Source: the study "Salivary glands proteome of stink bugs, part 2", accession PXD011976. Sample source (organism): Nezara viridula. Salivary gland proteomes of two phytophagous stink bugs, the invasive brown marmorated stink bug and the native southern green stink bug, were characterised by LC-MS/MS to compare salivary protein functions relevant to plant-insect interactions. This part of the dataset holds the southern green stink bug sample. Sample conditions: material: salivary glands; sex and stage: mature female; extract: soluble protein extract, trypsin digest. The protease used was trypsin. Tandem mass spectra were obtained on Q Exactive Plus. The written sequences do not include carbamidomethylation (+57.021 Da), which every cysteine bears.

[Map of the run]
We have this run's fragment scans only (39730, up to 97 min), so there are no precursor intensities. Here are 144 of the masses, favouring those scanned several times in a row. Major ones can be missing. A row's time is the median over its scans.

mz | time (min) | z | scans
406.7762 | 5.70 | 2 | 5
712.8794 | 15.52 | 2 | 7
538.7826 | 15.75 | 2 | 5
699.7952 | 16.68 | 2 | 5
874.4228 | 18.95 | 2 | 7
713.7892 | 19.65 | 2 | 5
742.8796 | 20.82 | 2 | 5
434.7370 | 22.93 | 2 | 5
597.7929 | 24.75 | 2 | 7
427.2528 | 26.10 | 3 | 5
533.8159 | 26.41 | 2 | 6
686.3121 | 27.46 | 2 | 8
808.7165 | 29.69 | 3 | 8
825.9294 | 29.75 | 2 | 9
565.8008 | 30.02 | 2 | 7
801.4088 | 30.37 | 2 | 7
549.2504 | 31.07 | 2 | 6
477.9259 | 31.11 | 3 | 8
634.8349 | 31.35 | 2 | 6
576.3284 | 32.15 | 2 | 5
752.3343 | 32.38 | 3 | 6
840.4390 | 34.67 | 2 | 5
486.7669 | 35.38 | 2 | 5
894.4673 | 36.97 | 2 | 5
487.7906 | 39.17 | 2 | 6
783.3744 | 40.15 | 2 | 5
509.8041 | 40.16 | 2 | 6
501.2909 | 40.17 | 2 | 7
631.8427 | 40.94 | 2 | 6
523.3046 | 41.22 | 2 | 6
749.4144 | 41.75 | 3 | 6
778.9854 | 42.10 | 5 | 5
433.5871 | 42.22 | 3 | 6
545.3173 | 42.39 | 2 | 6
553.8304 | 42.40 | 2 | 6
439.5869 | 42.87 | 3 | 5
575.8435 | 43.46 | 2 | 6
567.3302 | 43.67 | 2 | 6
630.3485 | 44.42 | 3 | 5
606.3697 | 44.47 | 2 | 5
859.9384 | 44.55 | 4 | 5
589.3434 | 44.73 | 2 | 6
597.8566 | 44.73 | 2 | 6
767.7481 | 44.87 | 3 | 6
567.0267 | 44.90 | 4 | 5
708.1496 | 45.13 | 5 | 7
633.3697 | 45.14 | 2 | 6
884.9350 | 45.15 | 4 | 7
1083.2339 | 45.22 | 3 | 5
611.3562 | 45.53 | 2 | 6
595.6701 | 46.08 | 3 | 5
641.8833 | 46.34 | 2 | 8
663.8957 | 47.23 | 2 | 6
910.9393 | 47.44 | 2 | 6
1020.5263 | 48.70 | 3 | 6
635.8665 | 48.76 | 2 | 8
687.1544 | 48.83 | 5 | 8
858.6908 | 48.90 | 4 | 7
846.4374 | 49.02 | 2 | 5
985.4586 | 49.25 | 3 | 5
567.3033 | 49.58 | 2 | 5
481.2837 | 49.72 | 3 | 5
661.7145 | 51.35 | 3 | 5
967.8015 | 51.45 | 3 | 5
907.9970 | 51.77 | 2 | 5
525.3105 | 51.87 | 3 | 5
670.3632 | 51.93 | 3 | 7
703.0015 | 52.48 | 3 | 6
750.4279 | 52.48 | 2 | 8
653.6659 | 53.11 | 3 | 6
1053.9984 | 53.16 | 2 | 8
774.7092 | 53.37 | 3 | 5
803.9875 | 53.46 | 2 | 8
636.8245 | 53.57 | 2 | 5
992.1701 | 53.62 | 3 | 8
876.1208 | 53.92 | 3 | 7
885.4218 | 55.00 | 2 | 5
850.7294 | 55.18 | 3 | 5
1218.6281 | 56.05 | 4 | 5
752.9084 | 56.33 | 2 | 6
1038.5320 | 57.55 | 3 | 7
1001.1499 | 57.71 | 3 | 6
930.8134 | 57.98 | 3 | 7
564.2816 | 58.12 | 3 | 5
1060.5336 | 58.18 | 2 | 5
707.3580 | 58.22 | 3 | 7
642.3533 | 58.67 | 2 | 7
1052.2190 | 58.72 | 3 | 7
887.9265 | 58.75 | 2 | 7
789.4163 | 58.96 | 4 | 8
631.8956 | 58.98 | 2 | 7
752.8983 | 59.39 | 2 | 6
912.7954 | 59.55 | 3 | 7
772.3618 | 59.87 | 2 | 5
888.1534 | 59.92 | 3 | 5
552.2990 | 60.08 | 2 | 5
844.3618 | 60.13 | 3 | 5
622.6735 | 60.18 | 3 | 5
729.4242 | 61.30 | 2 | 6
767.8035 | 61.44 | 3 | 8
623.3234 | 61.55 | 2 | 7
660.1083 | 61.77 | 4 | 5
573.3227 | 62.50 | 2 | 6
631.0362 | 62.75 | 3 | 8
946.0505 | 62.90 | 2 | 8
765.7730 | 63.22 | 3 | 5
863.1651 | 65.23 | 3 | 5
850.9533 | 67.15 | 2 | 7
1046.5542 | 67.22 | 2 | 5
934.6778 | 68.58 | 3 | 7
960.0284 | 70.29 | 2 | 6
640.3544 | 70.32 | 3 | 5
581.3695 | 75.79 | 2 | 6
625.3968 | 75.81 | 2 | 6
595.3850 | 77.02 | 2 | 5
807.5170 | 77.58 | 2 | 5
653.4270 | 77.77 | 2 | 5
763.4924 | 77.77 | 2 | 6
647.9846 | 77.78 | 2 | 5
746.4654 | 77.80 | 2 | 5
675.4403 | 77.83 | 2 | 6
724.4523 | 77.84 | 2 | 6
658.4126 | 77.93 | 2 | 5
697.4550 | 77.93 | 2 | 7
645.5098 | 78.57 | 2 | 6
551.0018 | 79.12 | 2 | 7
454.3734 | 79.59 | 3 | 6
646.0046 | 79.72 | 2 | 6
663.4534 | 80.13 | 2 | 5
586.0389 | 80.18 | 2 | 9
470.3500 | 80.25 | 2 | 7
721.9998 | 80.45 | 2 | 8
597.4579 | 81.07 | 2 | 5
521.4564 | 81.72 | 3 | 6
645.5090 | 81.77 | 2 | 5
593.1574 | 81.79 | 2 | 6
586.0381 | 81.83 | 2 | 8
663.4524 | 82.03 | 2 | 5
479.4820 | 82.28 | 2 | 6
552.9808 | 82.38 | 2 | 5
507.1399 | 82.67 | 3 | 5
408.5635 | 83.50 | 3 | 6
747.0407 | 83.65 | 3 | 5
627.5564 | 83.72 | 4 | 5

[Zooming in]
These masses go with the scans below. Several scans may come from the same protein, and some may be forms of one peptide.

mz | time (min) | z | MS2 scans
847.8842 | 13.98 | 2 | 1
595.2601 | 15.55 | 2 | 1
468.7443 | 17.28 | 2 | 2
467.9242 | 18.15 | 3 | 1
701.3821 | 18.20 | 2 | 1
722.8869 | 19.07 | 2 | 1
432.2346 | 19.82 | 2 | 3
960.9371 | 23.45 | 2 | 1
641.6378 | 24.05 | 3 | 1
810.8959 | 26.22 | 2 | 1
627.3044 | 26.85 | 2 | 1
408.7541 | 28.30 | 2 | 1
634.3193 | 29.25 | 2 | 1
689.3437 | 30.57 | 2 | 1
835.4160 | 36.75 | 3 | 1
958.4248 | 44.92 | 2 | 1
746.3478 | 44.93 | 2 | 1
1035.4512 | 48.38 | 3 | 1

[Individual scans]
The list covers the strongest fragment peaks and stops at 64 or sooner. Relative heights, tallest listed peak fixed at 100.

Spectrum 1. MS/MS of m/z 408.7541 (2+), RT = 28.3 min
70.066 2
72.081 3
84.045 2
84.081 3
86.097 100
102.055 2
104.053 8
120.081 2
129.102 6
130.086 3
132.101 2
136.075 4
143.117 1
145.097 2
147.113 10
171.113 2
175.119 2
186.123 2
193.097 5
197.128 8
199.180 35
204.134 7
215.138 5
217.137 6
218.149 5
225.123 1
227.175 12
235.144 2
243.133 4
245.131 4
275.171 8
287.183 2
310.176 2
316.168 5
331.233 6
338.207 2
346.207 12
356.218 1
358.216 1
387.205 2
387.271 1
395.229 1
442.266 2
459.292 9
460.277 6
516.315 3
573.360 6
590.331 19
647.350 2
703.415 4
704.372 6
Annotation: 147.113 = y_1 +K, 204.134 = y_2 +G, 275.171 = y_3 +A, 346.207 = y_4 +A, 459.292 = y_5 +I, 590.331 = y_6 +M, 703.415 = y_7 +L, 227.175 = b_2 +LL, 358.216 = b_3 +M, 129.102 = y_1-H2O, 130.086 = y_1-NH3, 186.123 = y_2-H2O, 442.266 = y_5-NH3, 199.180 = a_2, 217.137 = internal LM-CO, 245.131 = internal LM, 316.168 = internal MIA, 387.205 = internal MIAA, 84.081 = immonium K-NH3, 86.097 = immonium L/I, 104.053 = immonium M
Peptide matches: {"LLMIAAGK": "confident"}

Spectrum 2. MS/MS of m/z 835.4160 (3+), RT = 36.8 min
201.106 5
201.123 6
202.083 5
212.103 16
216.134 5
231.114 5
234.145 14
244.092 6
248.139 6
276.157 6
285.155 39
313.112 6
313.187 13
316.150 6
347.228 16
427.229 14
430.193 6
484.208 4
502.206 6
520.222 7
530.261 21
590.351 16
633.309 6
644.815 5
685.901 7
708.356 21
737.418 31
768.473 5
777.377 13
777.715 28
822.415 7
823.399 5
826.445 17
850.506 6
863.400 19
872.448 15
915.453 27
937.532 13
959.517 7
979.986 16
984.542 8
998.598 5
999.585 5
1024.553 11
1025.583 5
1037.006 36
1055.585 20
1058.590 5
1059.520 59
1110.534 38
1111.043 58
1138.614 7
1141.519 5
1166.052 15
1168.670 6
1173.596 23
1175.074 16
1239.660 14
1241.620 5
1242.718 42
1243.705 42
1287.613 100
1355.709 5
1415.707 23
Annotation: 276.157 = y_2 +EK, 520.222 = y_4 +DE, 633.309 = y_5 +I, 863.400 = y_7 +TE, 1059.520 = y_9 +PV, 530.261 = y_9++, 1287.613 = y_11 +PM, 1415.707 = y_12 +K, 708.356 = y_12++, 822.415 = y_14++ +EV, 979.986 = y_17++ +ESV, 1037.006 = y_18++ +N, 1110.534 = y_19++ +F, 285.155 = b_3 +GVQ, 1166.052 = y_20-NH3++, 201.123 = internal VT, 244.092 = internal NE, 316.150 = internal ESV, 430.193 = internal NESV, 1111.043 = y_19++ isotope
Peptide matches: {"GVQFNESVEVKPMPVTEIDEEK": "confident"}

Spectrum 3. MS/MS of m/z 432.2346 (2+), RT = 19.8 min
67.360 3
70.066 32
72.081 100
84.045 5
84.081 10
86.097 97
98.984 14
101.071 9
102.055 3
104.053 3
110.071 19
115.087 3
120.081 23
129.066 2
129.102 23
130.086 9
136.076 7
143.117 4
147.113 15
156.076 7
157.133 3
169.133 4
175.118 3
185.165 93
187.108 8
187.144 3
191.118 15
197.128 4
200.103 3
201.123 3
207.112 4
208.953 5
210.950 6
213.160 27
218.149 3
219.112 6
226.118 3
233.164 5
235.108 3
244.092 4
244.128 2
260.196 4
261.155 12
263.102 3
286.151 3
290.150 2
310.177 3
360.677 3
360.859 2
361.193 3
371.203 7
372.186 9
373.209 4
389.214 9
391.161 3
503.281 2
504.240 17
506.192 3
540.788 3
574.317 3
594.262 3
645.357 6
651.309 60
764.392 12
Annotation: 147.113 = y_1 +K, 261.155 = y_2 +N, 389.214 = y_3 +Q, 504.240 = y_4 +D, 651.309 = y_5 +F, 764.392 = y_6 +L, 213.160 = b_2 +VL, 129.102 = y_1-H2O, 130.086 = y_1-NH3, 244.128 = y_2-NH3, 371.203 = y_3-H2O, 372.186 = y_3-NH3, 185.165 = a_2, 235.108 = internal FD-CO, 244.092 = internal DQ, 263.102 = internal FD, 391.161 = internal FDQ, 72.081 = immonium V, 84.045 = immonium Q-NH3, 84.081 = immonium K-NH3, 86.097 = immonium L/I, 101.071 = immonium Q, 120.081 = immonium F
Peptide matches: {"VLFDQNK": "confident"}

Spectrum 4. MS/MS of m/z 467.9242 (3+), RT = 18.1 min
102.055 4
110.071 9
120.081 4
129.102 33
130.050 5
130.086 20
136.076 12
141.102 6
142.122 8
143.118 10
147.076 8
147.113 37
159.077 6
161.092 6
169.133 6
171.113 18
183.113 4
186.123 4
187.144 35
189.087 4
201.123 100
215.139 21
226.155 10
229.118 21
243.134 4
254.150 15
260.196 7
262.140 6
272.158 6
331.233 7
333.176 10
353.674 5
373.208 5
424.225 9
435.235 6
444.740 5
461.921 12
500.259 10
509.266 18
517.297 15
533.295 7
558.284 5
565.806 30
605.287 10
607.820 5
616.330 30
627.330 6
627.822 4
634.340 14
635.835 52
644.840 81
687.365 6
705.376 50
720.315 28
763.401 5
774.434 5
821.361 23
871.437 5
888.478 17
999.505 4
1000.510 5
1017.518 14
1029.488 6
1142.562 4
Annotation: 147.113 = y_1 +K, 260.196 = y_2 +I, 331.233 = y_3 +A, 517.297 = y_5 +GE, 774.434 = y_7 +EK, 888.478 = y_8 +N, 444.740 = y_8++, 1017.518 = y_9 +E, 509.266 = y_9++, 565.806 = y_10++ +L, 616.330 = y_11++ +T, 644.840 = y_12++ +G, 171.113 = b_2 +LG, 272.158 = b_3 +T, 1142.562 = b_11, 129.102 = y_1-H2O, 130.086 = y_1-NH3, 999.505 = y_9-H2O, 500.259 = y_9-H2O++, 607.820 = y_11-NH3++, 635.835 = y_12-H2O++, 254.150 = b_3-H2O, 143.118 = a_2, 461.921 = parent-H2O+++, 159.077 = internal GT, 186.123 = internal KG, 187.144 = internal TL-CO, 215.139 = internal TL, 243.134 = internal LE, 102.055 = immonium E, 1000.510 = y_9-H2O isotope
Peptide matches: {"LGTLENEKGEAIK": "confident"}

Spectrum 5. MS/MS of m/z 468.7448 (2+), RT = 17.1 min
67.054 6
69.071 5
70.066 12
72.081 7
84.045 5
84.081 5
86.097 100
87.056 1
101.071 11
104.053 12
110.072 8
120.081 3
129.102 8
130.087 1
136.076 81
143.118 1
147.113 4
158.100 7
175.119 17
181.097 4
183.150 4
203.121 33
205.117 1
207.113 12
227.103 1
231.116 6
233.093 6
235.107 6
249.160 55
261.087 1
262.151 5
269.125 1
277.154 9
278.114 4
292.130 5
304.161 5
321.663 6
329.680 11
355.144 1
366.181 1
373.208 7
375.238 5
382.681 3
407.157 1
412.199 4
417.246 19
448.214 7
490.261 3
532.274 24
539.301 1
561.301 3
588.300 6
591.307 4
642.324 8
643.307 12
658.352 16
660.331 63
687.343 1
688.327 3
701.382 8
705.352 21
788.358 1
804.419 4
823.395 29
Annotation: 175.119 = y_1 +R, 304.161 = y_2 +E, 417.246 = y_3 +I, 532.274 = y_4 +D, 660.331 = y_5 +Q, 823.395 = y_6 +Y, 412.199 = y_6++, 277.154 = b_2 +IY, 642.324 = y_5-H2O, 643.307 = y_5-NH3, 321.663 = y_5-H2O++, 249.160 = a_2, 292.130 = internal YQ, 407.157 = internal YQD, 84.045 = immonium E-H2O, 86.097 = immonium L/I, 101.071 = immonium Q, 136.076 = immonium Y
Peptide matches: {"IYQDIER": "confident"}
Probably mixed in: MVNTDLSR (2+, m/z 468.23): 231.116 = b_2, 262.151 = y_2, 490.261 = y_4, 591.307 = y_5, 705.352 = y_6, 804.419 = y_7

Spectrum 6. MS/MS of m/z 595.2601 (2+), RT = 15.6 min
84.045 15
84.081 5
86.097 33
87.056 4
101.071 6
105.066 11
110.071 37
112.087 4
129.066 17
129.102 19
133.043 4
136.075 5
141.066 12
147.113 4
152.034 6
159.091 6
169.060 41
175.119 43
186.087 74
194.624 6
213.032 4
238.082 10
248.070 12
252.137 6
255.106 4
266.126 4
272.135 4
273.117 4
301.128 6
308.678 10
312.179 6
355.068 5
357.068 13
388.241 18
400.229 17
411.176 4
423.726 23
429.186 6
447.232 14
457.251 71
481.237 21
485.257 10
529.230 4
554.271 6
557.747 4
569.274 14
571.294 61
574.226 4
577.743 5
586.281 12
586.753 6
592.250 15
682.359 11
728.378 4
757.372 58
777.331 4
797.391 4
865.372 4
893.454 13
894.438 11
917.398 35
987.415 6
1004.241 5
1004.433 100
Annotation: 175.119 = y_1 +R, 400.229 = y_3 +PQ, 457.251 = y_4 +G, 571.294 = y_5 +N, 757.372 = y_6 +W, 917.398 = y_7 +C, 1004.433 = y_8 +S, 186.087 = b_2 +GQ, 273.117 = b_3 +S, 554.271 = y_5-NH3, 987.415 = y_8-NH3, 557.747 = y_9-H2O++, 169.060 = b_2-NH3, 255.106 = b_3-H2O, 586.753 = parent-NH3++, 248.070 = internal SC, 84.045 = immonium Q-NH3, 87.056 = immonium N, 101.071 = immonium Q, 112.087 = immonium R-NH3, 133.043 = immonium C(cam), 159.091 = immonium W
Peptide matches: {"GQSCWNGPQR": "confident"}
Probably mixed in: HYQYGQNPNIQEHR (3+, m/z 595.28): 301.128 = b_2, 312.179 = y_2, 429.186 = b_3, 569.274 = y_4, 592.250 = b_4, 682.359 = y_5, 777.331 = b_6, 893.454 = y_7

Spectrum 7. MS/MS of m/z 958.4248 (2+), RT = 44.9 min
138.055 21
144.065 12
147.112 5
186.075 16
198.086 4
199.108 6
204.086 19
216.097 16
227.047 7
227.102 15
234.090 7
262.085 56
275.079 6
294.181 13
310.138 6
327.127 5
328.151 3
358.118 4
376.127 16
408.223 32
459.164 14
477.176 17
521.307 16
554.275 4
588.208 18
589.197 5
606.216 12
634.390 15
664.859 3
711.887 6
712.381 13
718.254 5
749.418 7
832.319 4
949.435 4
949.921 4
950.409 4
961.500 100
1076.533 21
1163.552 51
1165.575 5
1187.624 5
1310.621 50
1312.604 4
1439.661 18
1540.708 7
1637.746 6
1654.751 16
Annotation: 147.112 = y_1 +K, 294.181 = y_2 +F, 408.223 = y_3 +N, 521.307 = y_4 +L, 634.390 = y_5 +L, 749.418 = y_6 +D, 961.500 = y_8 +PD, 1163.552 = y_10 +SD, 1310.621 = y_11 +F, 1439.661 = y_12 +E, 1540.708 = y_13 +T, 1654.751 = y_14 +N, 262.085 = b_2 +TC, 376.127 = b_3 +N, 477.176 = b_4 +T, 606.216 = b_5 +E, 358.118 = b_3-H2O, 459.164 = b_4-H2O, 588.208 = b_5-H2O, 234.090 = a_2, 198.086 = internal NT-H2O, 216.097 = internal NT, 275.079 = internal CN
Peptide matches: {"TCNTEFSDPDDLLNFK": "confident"}

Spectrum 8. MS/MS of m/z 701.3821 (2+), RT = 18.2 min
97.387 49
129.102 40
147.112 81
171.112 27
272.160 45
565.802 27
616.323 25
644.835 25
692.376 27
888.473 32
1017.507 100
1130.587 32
Same neutral mass as scan 4, at another charge and at about the same time. Recurring here: that scan's b_2, b_3, y_1, y_8, y_9, y_10++, y_11++ and y_12++.
Annotation: 147.112 = y_1 +K, 888.473 = y_8, 1017.507 = y_9 +E, 1130.587 = y_10 +L, 565.802 = y_10++, 616.323 = y_11++ +T, 644.835 = y_12++ +G, 171.112 = b_2 +LG, 272.160 = b_3 +T, 129.102 = y_1-H2O, 692.376 = parent-H2O++
Peptide matches: {"LGTLENEKGEAIK": "confident"}

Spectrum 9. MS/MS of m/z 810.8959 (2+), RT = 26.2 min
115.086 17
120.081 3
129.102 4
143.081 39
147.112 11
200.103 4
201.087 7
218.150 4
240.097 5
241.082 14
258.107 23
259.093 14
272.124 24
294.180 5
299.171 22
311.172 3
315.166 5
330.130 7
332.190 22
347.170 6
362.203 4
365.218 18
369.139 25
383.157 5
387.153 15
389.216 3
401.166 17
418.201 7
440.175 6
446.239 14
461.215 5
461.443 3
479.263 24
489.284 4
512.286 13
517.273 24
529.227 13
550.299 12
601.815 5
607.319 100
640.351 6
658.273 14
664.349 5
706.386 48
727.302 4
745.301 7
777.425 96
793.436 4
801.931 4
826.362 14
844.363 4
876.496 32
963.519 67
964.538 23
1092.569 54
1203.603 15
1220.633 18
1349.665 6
Annotation: 147.112 = y_1 +K, 218.150 = y_2 +A, 332.190 = y_3 +N, 479.263 = y_4 +F, 550.299 = y_5 +A, 607.319 = y_6 +G, 706.386 = y_7 +V, 777.425 = y_8 +A, 389.216 = y_8++, 876.496 = y_9 +V, 963.519 = y_10 +S, 1092.569 = y_11 +E, 1220.633 = y_12 +Q, 1349.665 = y_13 +E, 143.081 = b_2 +AA, 272.124 = b_3 +E, 401.166 = b_4 +E, 529.227 = b_5 +Q, 658.273 = b_6 +E, 745.301 = b_7 +S, 844.363 = b_8 +V, 129.102 = y_1-H2O, 315.166 = y_3-NH3, 1203.603 = y_12-NH3, 601.815 = y_12-H2O++, 383.157 = b_4-H2O, 727.302 = b_7-H2O, 826.362 = b_8-H2O, 115.086 = a_2, 201.087 = internal AE, 240.097 = internal EQ-H2O, 241.082 = internal EE-H2O, 258.107 = internal EQ, 259.093 = internal EE, 299.171 = internal AVGA, 330.130 = internal AEE, 369.139 = internal EEQ-H2O, 387.153 = internal EEQ, 120.081 = immonium F
Peptide matches: {"AAEEQESVAVGAFNAK": "confident"}

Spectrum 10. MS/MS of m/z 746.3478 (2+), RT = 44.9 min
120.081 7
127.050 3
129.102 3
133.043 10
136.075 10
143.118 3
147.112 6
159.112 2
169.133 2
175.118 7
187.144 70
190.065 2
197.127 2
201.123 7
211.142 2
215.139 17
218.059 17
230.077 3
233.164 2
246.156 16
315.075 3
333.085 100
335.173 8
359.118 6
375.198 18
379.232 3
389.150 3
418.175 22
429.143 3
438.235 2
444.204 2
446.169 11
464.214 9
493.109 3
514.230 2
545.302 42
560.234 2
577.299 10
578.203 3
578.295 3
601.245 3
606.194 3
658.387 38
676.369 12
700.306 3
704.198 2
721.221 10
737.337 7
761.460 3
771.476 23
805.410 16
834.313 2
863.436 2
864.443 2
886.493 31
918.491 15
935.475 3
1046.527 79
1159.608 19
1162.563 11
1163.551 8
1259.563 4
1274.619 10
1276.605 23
Annotation: 175.118 = y_1 +R, 246.156 = y_2 +A, 375.198 = y_3 +E, 545.302 = y_5 +GL, 658.387 = y_6 +L, 771.476 = y_7 +I, 886.493 = y_8 +D, 1046.527 = y_9 +C, 1159.608 = y_10 +I, 218.059 = b_2 +CG, 333.085 = b_3 +D, 446.169 = b_4 +I, 606.194 = b_5 +C, 721.221 = b_6 +D, 834.313 = b_7 +I, 315.075 = b_3-H2O, 133.043 = a_1, 190.065 = a_2, 418.175 = a_4, 578.203 = a_5, 737.337 = parent-H2O++, 389.150 = internal DIC
Peptide matches: {"CGDICDILGLEAR": "confident"}
Probably mixed in: TLNDELEVIEGMK (2+, m/z 745.87): 147.112 = y_1, 215.139 = b_2, 335.173 = y_3, 464.214 = y_4, 577.299 = y_5, 676.369 = y_6, 805.410 = y_7, 918.491 = y_8, 1162.563 = y_10, 1276.605 = y_11

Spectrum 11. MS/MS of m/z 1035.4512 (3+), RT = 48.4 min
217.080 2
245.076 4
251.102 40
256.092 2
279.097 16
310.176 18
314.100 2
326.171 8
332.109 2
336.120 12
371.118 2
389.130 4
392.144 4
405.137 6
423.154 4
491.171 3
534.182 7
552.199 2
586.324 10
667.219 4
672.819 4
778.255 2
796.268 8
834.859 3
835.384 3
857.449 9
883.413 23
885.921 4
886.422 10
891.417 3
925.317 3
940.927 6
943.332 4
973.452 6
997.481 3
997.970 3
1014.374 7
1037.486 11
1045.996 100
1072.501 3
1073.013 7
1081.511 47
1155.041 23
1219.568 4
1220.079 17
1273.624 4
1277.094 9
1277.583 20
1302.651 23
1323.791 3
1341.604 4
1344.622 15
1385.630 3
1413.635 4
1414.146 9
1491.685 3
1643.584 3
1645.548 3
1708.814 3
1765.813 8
Annotation: 310.176 = y_2 +YK, 586.324 = y_4 +YI, 857.449 = y_6 +RD, 1273.624 = y_10, 1708.814 = y_13 +QCF, 1765.813 = y_14 +G, 883.413 = y_14++, 940.927 = y_15++ +D, 997.481 = y_16++ +L, 1045.996 = y_17++ +P, 1081.511 = y_18++ +A, 1155.041 = y_19++ +F, 1219.568 = y_20++ +E, 1277.094 = y_21++ +D, 1341.604 = y_22++ +E, 1413.635 = y_24++ +GS, 279.097 = b_2 +DY, 336.120 = b_3 +G, 423.154 = b_4 +S, 552.199 = b_5 +E, 667.219 = b_6 +D, 796.268 = b_7 +E, 943.332 = b_8 +F, 1014.374 = b_9 +A, 1037.486 = y_17-NH3++, 1072.501 = y_18-H2O++, 1073.013 = y_18-NH3++, 405.137 = b_4-H2O, 534.182 = b_5-H2O, 778.255 = b_7-H2O, 925.317 = b_8-H2O, 251.102 = a_2, 217.080 = internal SE, 245.076 = internal ED, 314.100 = internal SED-H2O, 326.171 = internal PLD, 332.109 = internal SED, 389.130 = internal GSED, 392.144 = internal DEF, 1414.146 = y_24++ isotope
Peptide matches: {"DYGSEDEFAPLDGQCFSLTDRDYIYK": "confident"}

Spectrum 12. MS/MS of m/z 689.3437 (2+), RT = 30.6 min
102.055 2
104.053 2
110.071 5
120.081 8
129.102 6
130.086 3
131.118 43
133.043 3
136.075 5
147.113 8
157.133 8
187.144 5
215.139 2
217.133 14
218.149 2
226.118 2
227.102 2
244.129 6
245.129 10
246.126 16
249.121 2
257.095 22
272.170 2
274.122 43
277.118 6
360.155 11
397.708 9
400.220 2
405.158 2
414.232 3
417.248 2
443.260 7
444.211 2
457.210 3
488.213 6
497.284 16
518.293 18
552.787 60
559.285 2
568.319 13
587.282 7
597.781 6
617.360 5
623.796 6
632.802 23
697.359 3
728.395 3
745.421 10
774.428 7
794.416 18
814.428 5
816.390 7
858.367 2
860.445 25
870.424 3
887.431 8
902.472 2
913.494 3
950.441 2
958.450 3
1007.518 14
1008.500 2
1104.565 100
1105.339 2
Annotation: 147.113 = y_1 +K, 218.149 = y_2 +A, 417.248 = y_4 +QA, 518.293 = y_5 +T, 617.360 = y_6 +V, 745.421 = y_7 +Q, 860.445 = y_8 +D, 1007.518 = y_9 +F, 1104.565 = y_10 +P, 552.787 = y_10++, 632.802 = y_11++ +C, 274.122 = b_2 +IC, 129.102 = y_1-H2O, 130.086 = y_1-NH3, 400.220 = y_4-NH3, 728.395 = y_7-NH3, 623.796 = y_11-H2O++, 246.126 = a_2, 217.133 = internal PF-CO, 245.129 = internal PF, 360.155 = internal PFD, 405.158 = internal CPF, 444.211 = internal DQVT, 488.213 = internal PFDQ, 587.282 = internal PFDQV, 120.081 = immonium F, 133.043 = immonium C(cam)
Peptide matches: {"ICPFDQVTQAAK": "confident"}

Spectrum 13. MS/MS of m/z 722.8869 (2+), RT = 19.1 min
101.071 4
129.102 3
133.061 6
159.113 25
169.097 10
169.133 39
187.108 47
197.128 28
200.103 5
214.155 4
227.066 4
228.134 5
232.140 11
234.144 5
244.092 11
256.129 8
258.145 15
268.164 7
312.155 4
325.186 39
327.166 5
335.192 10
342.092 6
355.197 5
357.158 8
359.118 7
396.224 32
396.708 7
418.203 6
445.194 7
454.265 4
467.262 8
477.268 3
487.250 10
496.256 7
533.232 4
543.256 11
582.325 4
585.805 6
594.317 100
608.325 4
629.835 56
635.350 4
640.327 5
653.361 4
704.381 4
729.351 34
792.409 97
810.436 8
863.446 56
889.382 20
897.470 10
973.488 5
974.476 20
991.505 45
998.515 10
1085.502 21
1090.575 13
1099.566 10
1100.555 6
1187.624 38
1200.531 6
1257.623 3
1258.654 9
Annotation: 234.144 = y_2 +SK, 335.192 = y_3 +T, 608.325 = y_6 +SSV, 792.409 = y_8 +PS, 396.708 = y_8++, 863.446 = y_9 +A, 991.505 = y_10 +Q, 496.256 = y_10++, 1090.575 = y_11 +V, 1187.624 = y_12 +P, 594.317 = y_12++, 1258.654 = y_13 +A, 629.835 = y_13++, 187.108 = b_2 +SV, 258.145 = b_3 +A, 355.197 = b_4 +P, 454.265 = b_5 +V, 582.325 = b_6 +Q, 653.361 = b_7 +A, 129.102 = y_1-H2O, 973.488 = y_10-H2O, 974.476 = y_10-NH3, 487.250 = y_10-H2O++, 585.805 = y_12-NH3++, 169.097 = b_2-H2O, 635.350 = b_7-H2O, 159.113 = a_2, 169.133 = internal PV-CO, 197.128 = internal PV, 200.103 = internal QA, 228.134 = internal VQ, 256.129 = internal APS, 268.164 = internal VAP, 325.186 = internal PVQ, 396.224 = internal APVQ, 101.071 = immonium Q
Peptide matches: {"SVAPVQAPSSSVTSK": "confident"}
Probably mixed in: DQDPVCPVDADGR (2+, m/z 722.31): 232.140 = y_2, 244.092 = b_2, 359.118 = b_3, 418.203 = y_4, 533.232 = y_5, 729.351 = y_7, 889.382 = y_8, 1085.502 = y_10, 1200.531 = y_11

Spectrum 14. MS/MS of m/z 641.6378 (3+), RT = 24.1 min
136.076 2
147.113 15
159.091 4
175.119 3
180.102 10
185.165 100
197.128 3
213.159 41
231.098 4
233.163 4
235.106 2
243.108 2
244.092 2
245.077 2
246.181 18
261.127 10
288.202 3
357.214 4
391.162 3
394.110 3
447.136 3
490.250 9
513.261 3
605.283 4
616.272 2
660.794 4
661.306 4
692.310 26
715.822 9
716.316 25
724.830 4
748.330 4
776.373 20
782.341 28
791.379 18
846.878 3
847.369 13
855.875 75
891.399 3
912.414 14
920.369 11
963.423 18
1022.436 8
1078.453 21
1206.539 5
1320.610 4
Annotation: 147.113 = y_1 +K, 246.181 = y_2 +V, 490.250 = y_4 +DE, 605.283 = y_5 +D, 692.310 = y_6 +S, 791.379 = y_7 +V, 963.423 = y_9 +GD, 1078.453 = y_10 +D, 1206.539 = y_11 +K, 660.794 = y_12++ +N, 724.830 = y_13++ +Q, 782.341 = y_14++ +D, 855.875 = y_15++ +F, 912.414 = y_16++ +L, 213.159 = b_2 +VL, 357.214 = y_3-H2O, 715.822 = y_13-H2O++, 716.316 = y_13-NH3++, 846.878 = y_15-H2O++, 847.369 = y_15-NH3++, 185.165 = a_2, 243.108 = internal QN, 244.092 = internal DQ, 245.077 = internal DE, 391.162 = internal FDQ, 447.136 = internal SDDE
Peptide matches: {"VLFDQNKDGDVSDDEVK": "confident"}

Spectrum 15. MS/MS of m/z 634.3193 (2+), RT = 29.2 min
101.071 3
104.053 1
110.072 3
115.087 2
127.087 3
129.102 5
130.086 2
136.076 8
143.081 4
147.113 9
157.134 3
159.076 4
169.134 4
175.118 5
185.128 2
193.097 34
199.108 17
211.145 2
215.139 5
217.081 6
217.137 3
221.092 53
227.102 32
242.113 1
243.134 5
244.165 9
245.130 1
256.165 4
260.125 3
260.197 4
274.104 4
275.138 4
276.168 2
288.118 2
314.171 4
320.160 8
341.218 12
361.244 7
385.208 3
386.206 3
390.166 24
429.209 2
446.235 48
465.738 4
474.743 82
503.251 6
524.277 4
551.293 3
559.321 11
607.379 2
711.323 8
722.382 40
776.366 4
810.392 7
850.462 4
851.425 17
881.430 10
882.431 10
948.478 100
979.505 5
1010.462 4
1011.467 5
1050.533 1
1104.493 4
Annotation: 175.118 = y_1 +R, 446.235 = y_4 +PSS, 559.321 = y_5 +I, 722.382 = y_6 +Y, 851.425 = y_7 +E, 948.478 = y_8 +P, 474.743 = y_8++, 524.277 = y_9++ +V, 221.092 = b_2 +GY, 320.160 = b_3 +V, 429.209 = y_4-NH3, 465.738 = y_8-H2O++, 193.097 = a_2, 199.108 = internal PE-CO, 211.145 = internal IP, 227.102 = internal PE, 385.208 = internal IPSS, 390.166 = internal PEY, 503.251 = internal PEYI, 136.076 = immonium Y
Peptide matches: {"GYVPEYIPSSR": "confident"}

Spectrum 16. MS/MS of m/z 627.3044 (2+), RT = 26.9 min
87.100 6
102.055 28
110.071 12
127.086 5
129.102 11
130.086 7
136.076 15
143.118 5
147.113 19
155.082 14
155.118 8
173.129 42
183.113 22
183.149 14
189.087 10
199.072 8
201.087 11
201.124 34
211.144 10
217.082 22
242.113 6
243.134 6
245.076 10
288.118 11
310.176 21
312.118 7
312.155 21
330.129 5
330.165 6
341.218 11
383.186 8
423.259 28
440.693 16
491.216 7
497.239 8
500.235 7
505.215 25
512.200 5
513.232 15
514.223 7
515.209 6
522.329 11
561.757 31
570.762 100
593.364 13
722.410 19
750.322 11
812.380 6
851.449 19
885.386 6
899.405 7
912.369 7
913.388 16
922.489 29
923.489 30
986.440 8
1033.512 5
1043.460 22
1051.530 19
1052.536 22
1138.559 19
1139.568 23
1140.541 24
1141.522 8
Annotation: 513.232 = y_4, 812.380 = y_7 +GEL, 899.405 = y_8 +S, 986.440 = y_9 +S, 1043.460 = y_10 +G, 570.762 = y_11++ +P, 211.144 = b_2 +IP, 497.239 = b_10++, 561.757 = b_11++ +E, 243.134 = y_2-H2O, 183.149 = a_2, 242.113 = internal PGS, 515.209 = internal PGSSGE, 102.055 = immonium E, 110.071 = immonium H
Peptide matches: {"IPGSSGELHDEL": "confident"}
Probably mixed in: LSEAEEAVLYK (2+, m/z 626.33): 147.113 = y_1, 201.124 = b_2, 310.176 = y_2, 330.165 = b_3, 423.259 = y_3, 522.329 = y_4, 593.364 = y_5, 722.410 = y_6, 851.449 = y_7, 922.489 = y_8, 1051.530 = y_9, 1138.559 = y_10

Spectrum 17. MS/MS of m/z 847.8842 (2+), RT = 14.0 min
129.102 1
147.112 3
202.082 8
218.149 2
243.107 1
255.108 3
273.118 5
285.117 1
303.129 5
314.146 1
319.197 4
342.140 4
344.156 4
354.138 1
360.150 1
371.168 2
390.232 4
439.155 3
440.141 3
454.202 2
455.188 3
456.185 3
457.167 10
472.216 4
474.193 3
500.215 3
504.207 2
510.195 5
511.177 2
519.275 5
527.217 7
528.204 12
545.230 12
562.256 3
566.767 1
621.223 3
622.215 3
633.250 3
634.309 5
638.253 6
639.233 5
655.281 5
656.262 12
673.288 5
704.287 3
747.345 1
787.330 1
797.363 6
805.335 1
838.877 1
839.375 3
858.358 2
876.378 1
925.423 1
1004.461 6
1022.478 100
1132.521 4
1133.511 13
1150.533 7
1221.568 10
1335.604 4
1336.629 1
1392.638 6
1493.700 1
Annotation: 147.112 = y_1 +K, 218.149 = y_2 +A, 319.197 = y_3 +T, 390.232 = y_4 +A, 519.275 = y_5 +E, 634.309 = y_6 +D, 797.363 = y_7 +Y, 925.423 = y_8 +Q, 1022.478 = y_9 +P, 1150.533 = y_10 +Q, 1221.568 = y_11 +A, 1335.604 = y_12 +N, 1392.638 = y_13 +G, 747.345 = y_14++ +T, 202.082 = b_2 +SN, 303.129 = b_3 +T, 360.150 = b_4 +G, 474.193 = b_5 +N, 545.230 = b_6 +A, 673.288 = b_7 +Q, 129.102 = y_1-H2O, 1004.461 = y_9-H2O, 1132.521 = y_10-H2O, 1133.511 = y_10-NH3, 566.767 = y_10-H2O++, 285.117 = b_3-H2O, 342.140 = b_4-H2O, 456.185 = b_5-H2O, 457.167 = b_5-NH3, 527.217 = b_6-H2O, 528.204 = b_6-NH3, 655.281 = b_7-H2O, 656.262 = b_7-NH3, 838.877 = parent-H2O++, 839.375 = parent-NH3++, 243.107 = internal GNA, 255.108 = internal NTG-H2O, 273.118 = internal NTG, 314.146 = internal NAQ, 344.156 = internal TGNA, 371.168 = internal GNAQ, 504.207 = internal PQYD, 633.250 = internal PQYDE, 704.287 = internal PQYDEA
Peptide matches: {"SNTGNAQPQYDEATAK": "confident"}

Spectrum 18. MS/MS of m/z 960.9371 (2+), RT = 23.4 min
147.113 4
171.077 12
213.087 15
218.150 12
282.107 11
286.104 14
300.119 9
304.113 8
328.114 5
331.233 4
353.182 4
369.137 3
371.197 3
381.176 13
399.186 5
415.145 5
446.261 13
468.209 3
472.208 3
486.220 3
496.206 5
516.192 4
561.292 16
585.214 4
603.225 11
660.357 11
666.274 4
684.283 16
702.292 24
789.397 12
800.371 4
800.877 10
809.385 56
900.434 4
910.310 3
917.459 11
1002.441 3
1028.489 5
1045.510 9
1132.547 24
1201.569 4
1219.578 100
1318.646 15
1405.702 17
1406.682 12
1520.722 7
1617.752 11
Annotation: 147.113 = y_1 +K, 218.150 = y_2 +A, 331.233 = y_3 +I, 446.261 = y_4 +D, 561.292 = y_5 +D, 660.357 = y_6 +V, 789.397 = y_7 +E, 917.459 = y_8 +Q, 1045.510 = y_9 +Q, 1132.547 = y_10 +S, 1219.578 = y_11 +S, 1318.646 = y_12 +V, 1617.752 = y_15 +PDS, 809.385 = y_15++, 304.113 = b_3 +STD, 516.192 = b_5 +PD, 603.225 = b_6 +S, 702.292 = b_7 +V, 900.434 = y_8-NH3, 1028.489 = y_9-NH3, 1201.569 = y_11-H2O, 800.371 = y_15-H2O++, 800.877 = y_15-NH3++, 171.077 = b_2-H2O, 286.104 = b_3-H2O, 585.214 = b_6-H2O, 684.283 = b_7-H2O, 213.087 = internal DP, 282.107 = internal PDS-H2O, 300.119 = internal PDS, 328.114 = internal DPD, 399.186 = internal PDSV, 415.145 = internal DPDS, 486.220 = internal PDSVS
Peptide matches: {"STDPDSVSSQQEVDDIAK": "confident"}

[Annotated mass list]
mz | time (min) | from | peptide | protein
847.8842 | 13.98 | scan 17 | SNTGNAQPQYDEATAK | Glucosidase 2 subunit beta (A0A9P0H061)
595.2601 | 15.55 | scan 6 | GQSCWNGPQR | Glucosidase 2 subunit beta (A0A9P0H061)
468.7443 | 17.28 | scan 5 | IYQDIER | Glucosidase 2 subunit beta (A0A9P0H061)
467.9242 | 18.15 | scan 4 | LGTLENEKGEAIK | Glucosidase 2 subunit beta (A0A9P0H061)
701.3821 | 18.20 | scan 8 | LGTLENEKGEAIK | Glucosidase 2 subunit beta (A0A9P0H061)
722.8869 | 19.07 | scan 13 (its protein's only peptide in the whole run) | SVAPVQAPSSSVTSK | Dolichyl-diphosphooligosaccharide--protein glycosyltransferase subunit KCP2 (A0A9P0GZZ1) (rests on one peptide)
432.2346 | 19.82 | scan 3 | VLFDQNK | Glucosidase 2 subunit beta (A0A9P0H061)
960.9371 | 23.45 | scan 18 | STDPDSVSSQQEVDDIAK | Signal transducing adapter molecule 1 (A0A9P0E678)
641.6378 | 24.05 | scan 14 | VLFDQNKDGDVSDDEVK | Glucosidase 2 subunit beta (A0A9P0H061)
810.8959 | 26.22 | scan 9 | AAEEQESVAVGAFNAK | Glucosidase 2 subunit beta (A0A9P0H061)
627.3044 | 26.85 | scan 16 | IPGSSGELHDEL | Glucosidase 2 subunit beta (A0A9P0H061)
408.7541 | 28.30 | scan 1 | LLMIAAGK | Glucosidase 2 subunit beta (A0A9P0H061)
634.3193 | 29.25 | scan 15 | GYVPEYIPSSR | Glucosidase 2 subunit beta (A0A9P0H061)
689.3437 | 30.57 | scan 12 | ICPFDQVTQAAK | Glucosidase 2 subunit beta (A0A9P0H061)
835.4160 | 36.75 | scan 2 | GVQFNESVEVKPMPVTEIDEEK | Signal transducing adapter molecule 1 (A0A9P0E678)
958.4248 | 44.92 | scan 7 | TCNTEFSDPDDLLNFK | E2 NEDD8-conjugating enzyme (A0A9P0E5G7)
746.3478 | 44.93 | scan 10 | CGDICDILGLEAR | Glucosidase 2 subunit beta (A0A9P0H061)
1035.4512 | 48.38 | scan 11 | DYGSEDEFAPLDGQCFSLTDRDYIYK | Glucosidase 2 subunit beta (A0A9P0H061)

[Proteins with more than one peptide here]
- Scans 1, 3, 4, 5, 6, 8, 9, 10, 11, 12, 14, 15, 16 and 17: 13 peptides of Glucosidase 2 subunit beta (NEZAVI_LOCUS4670, A0A9P0H061). These scans cover residues 83-93, 113-125, 143-150, 160-172, 183-198, 242-258, 346-361, 379-385, 397-434, 461-470 and 507-518 of its 518 residues.
- Scans 2 and 18: 2 peptides of Signal transducing adapter molecule 1 (NEZAVI_LOCUS2577, A0A9P0E678). These scans cover residues 160-177 and 283-304 of its 417 residues.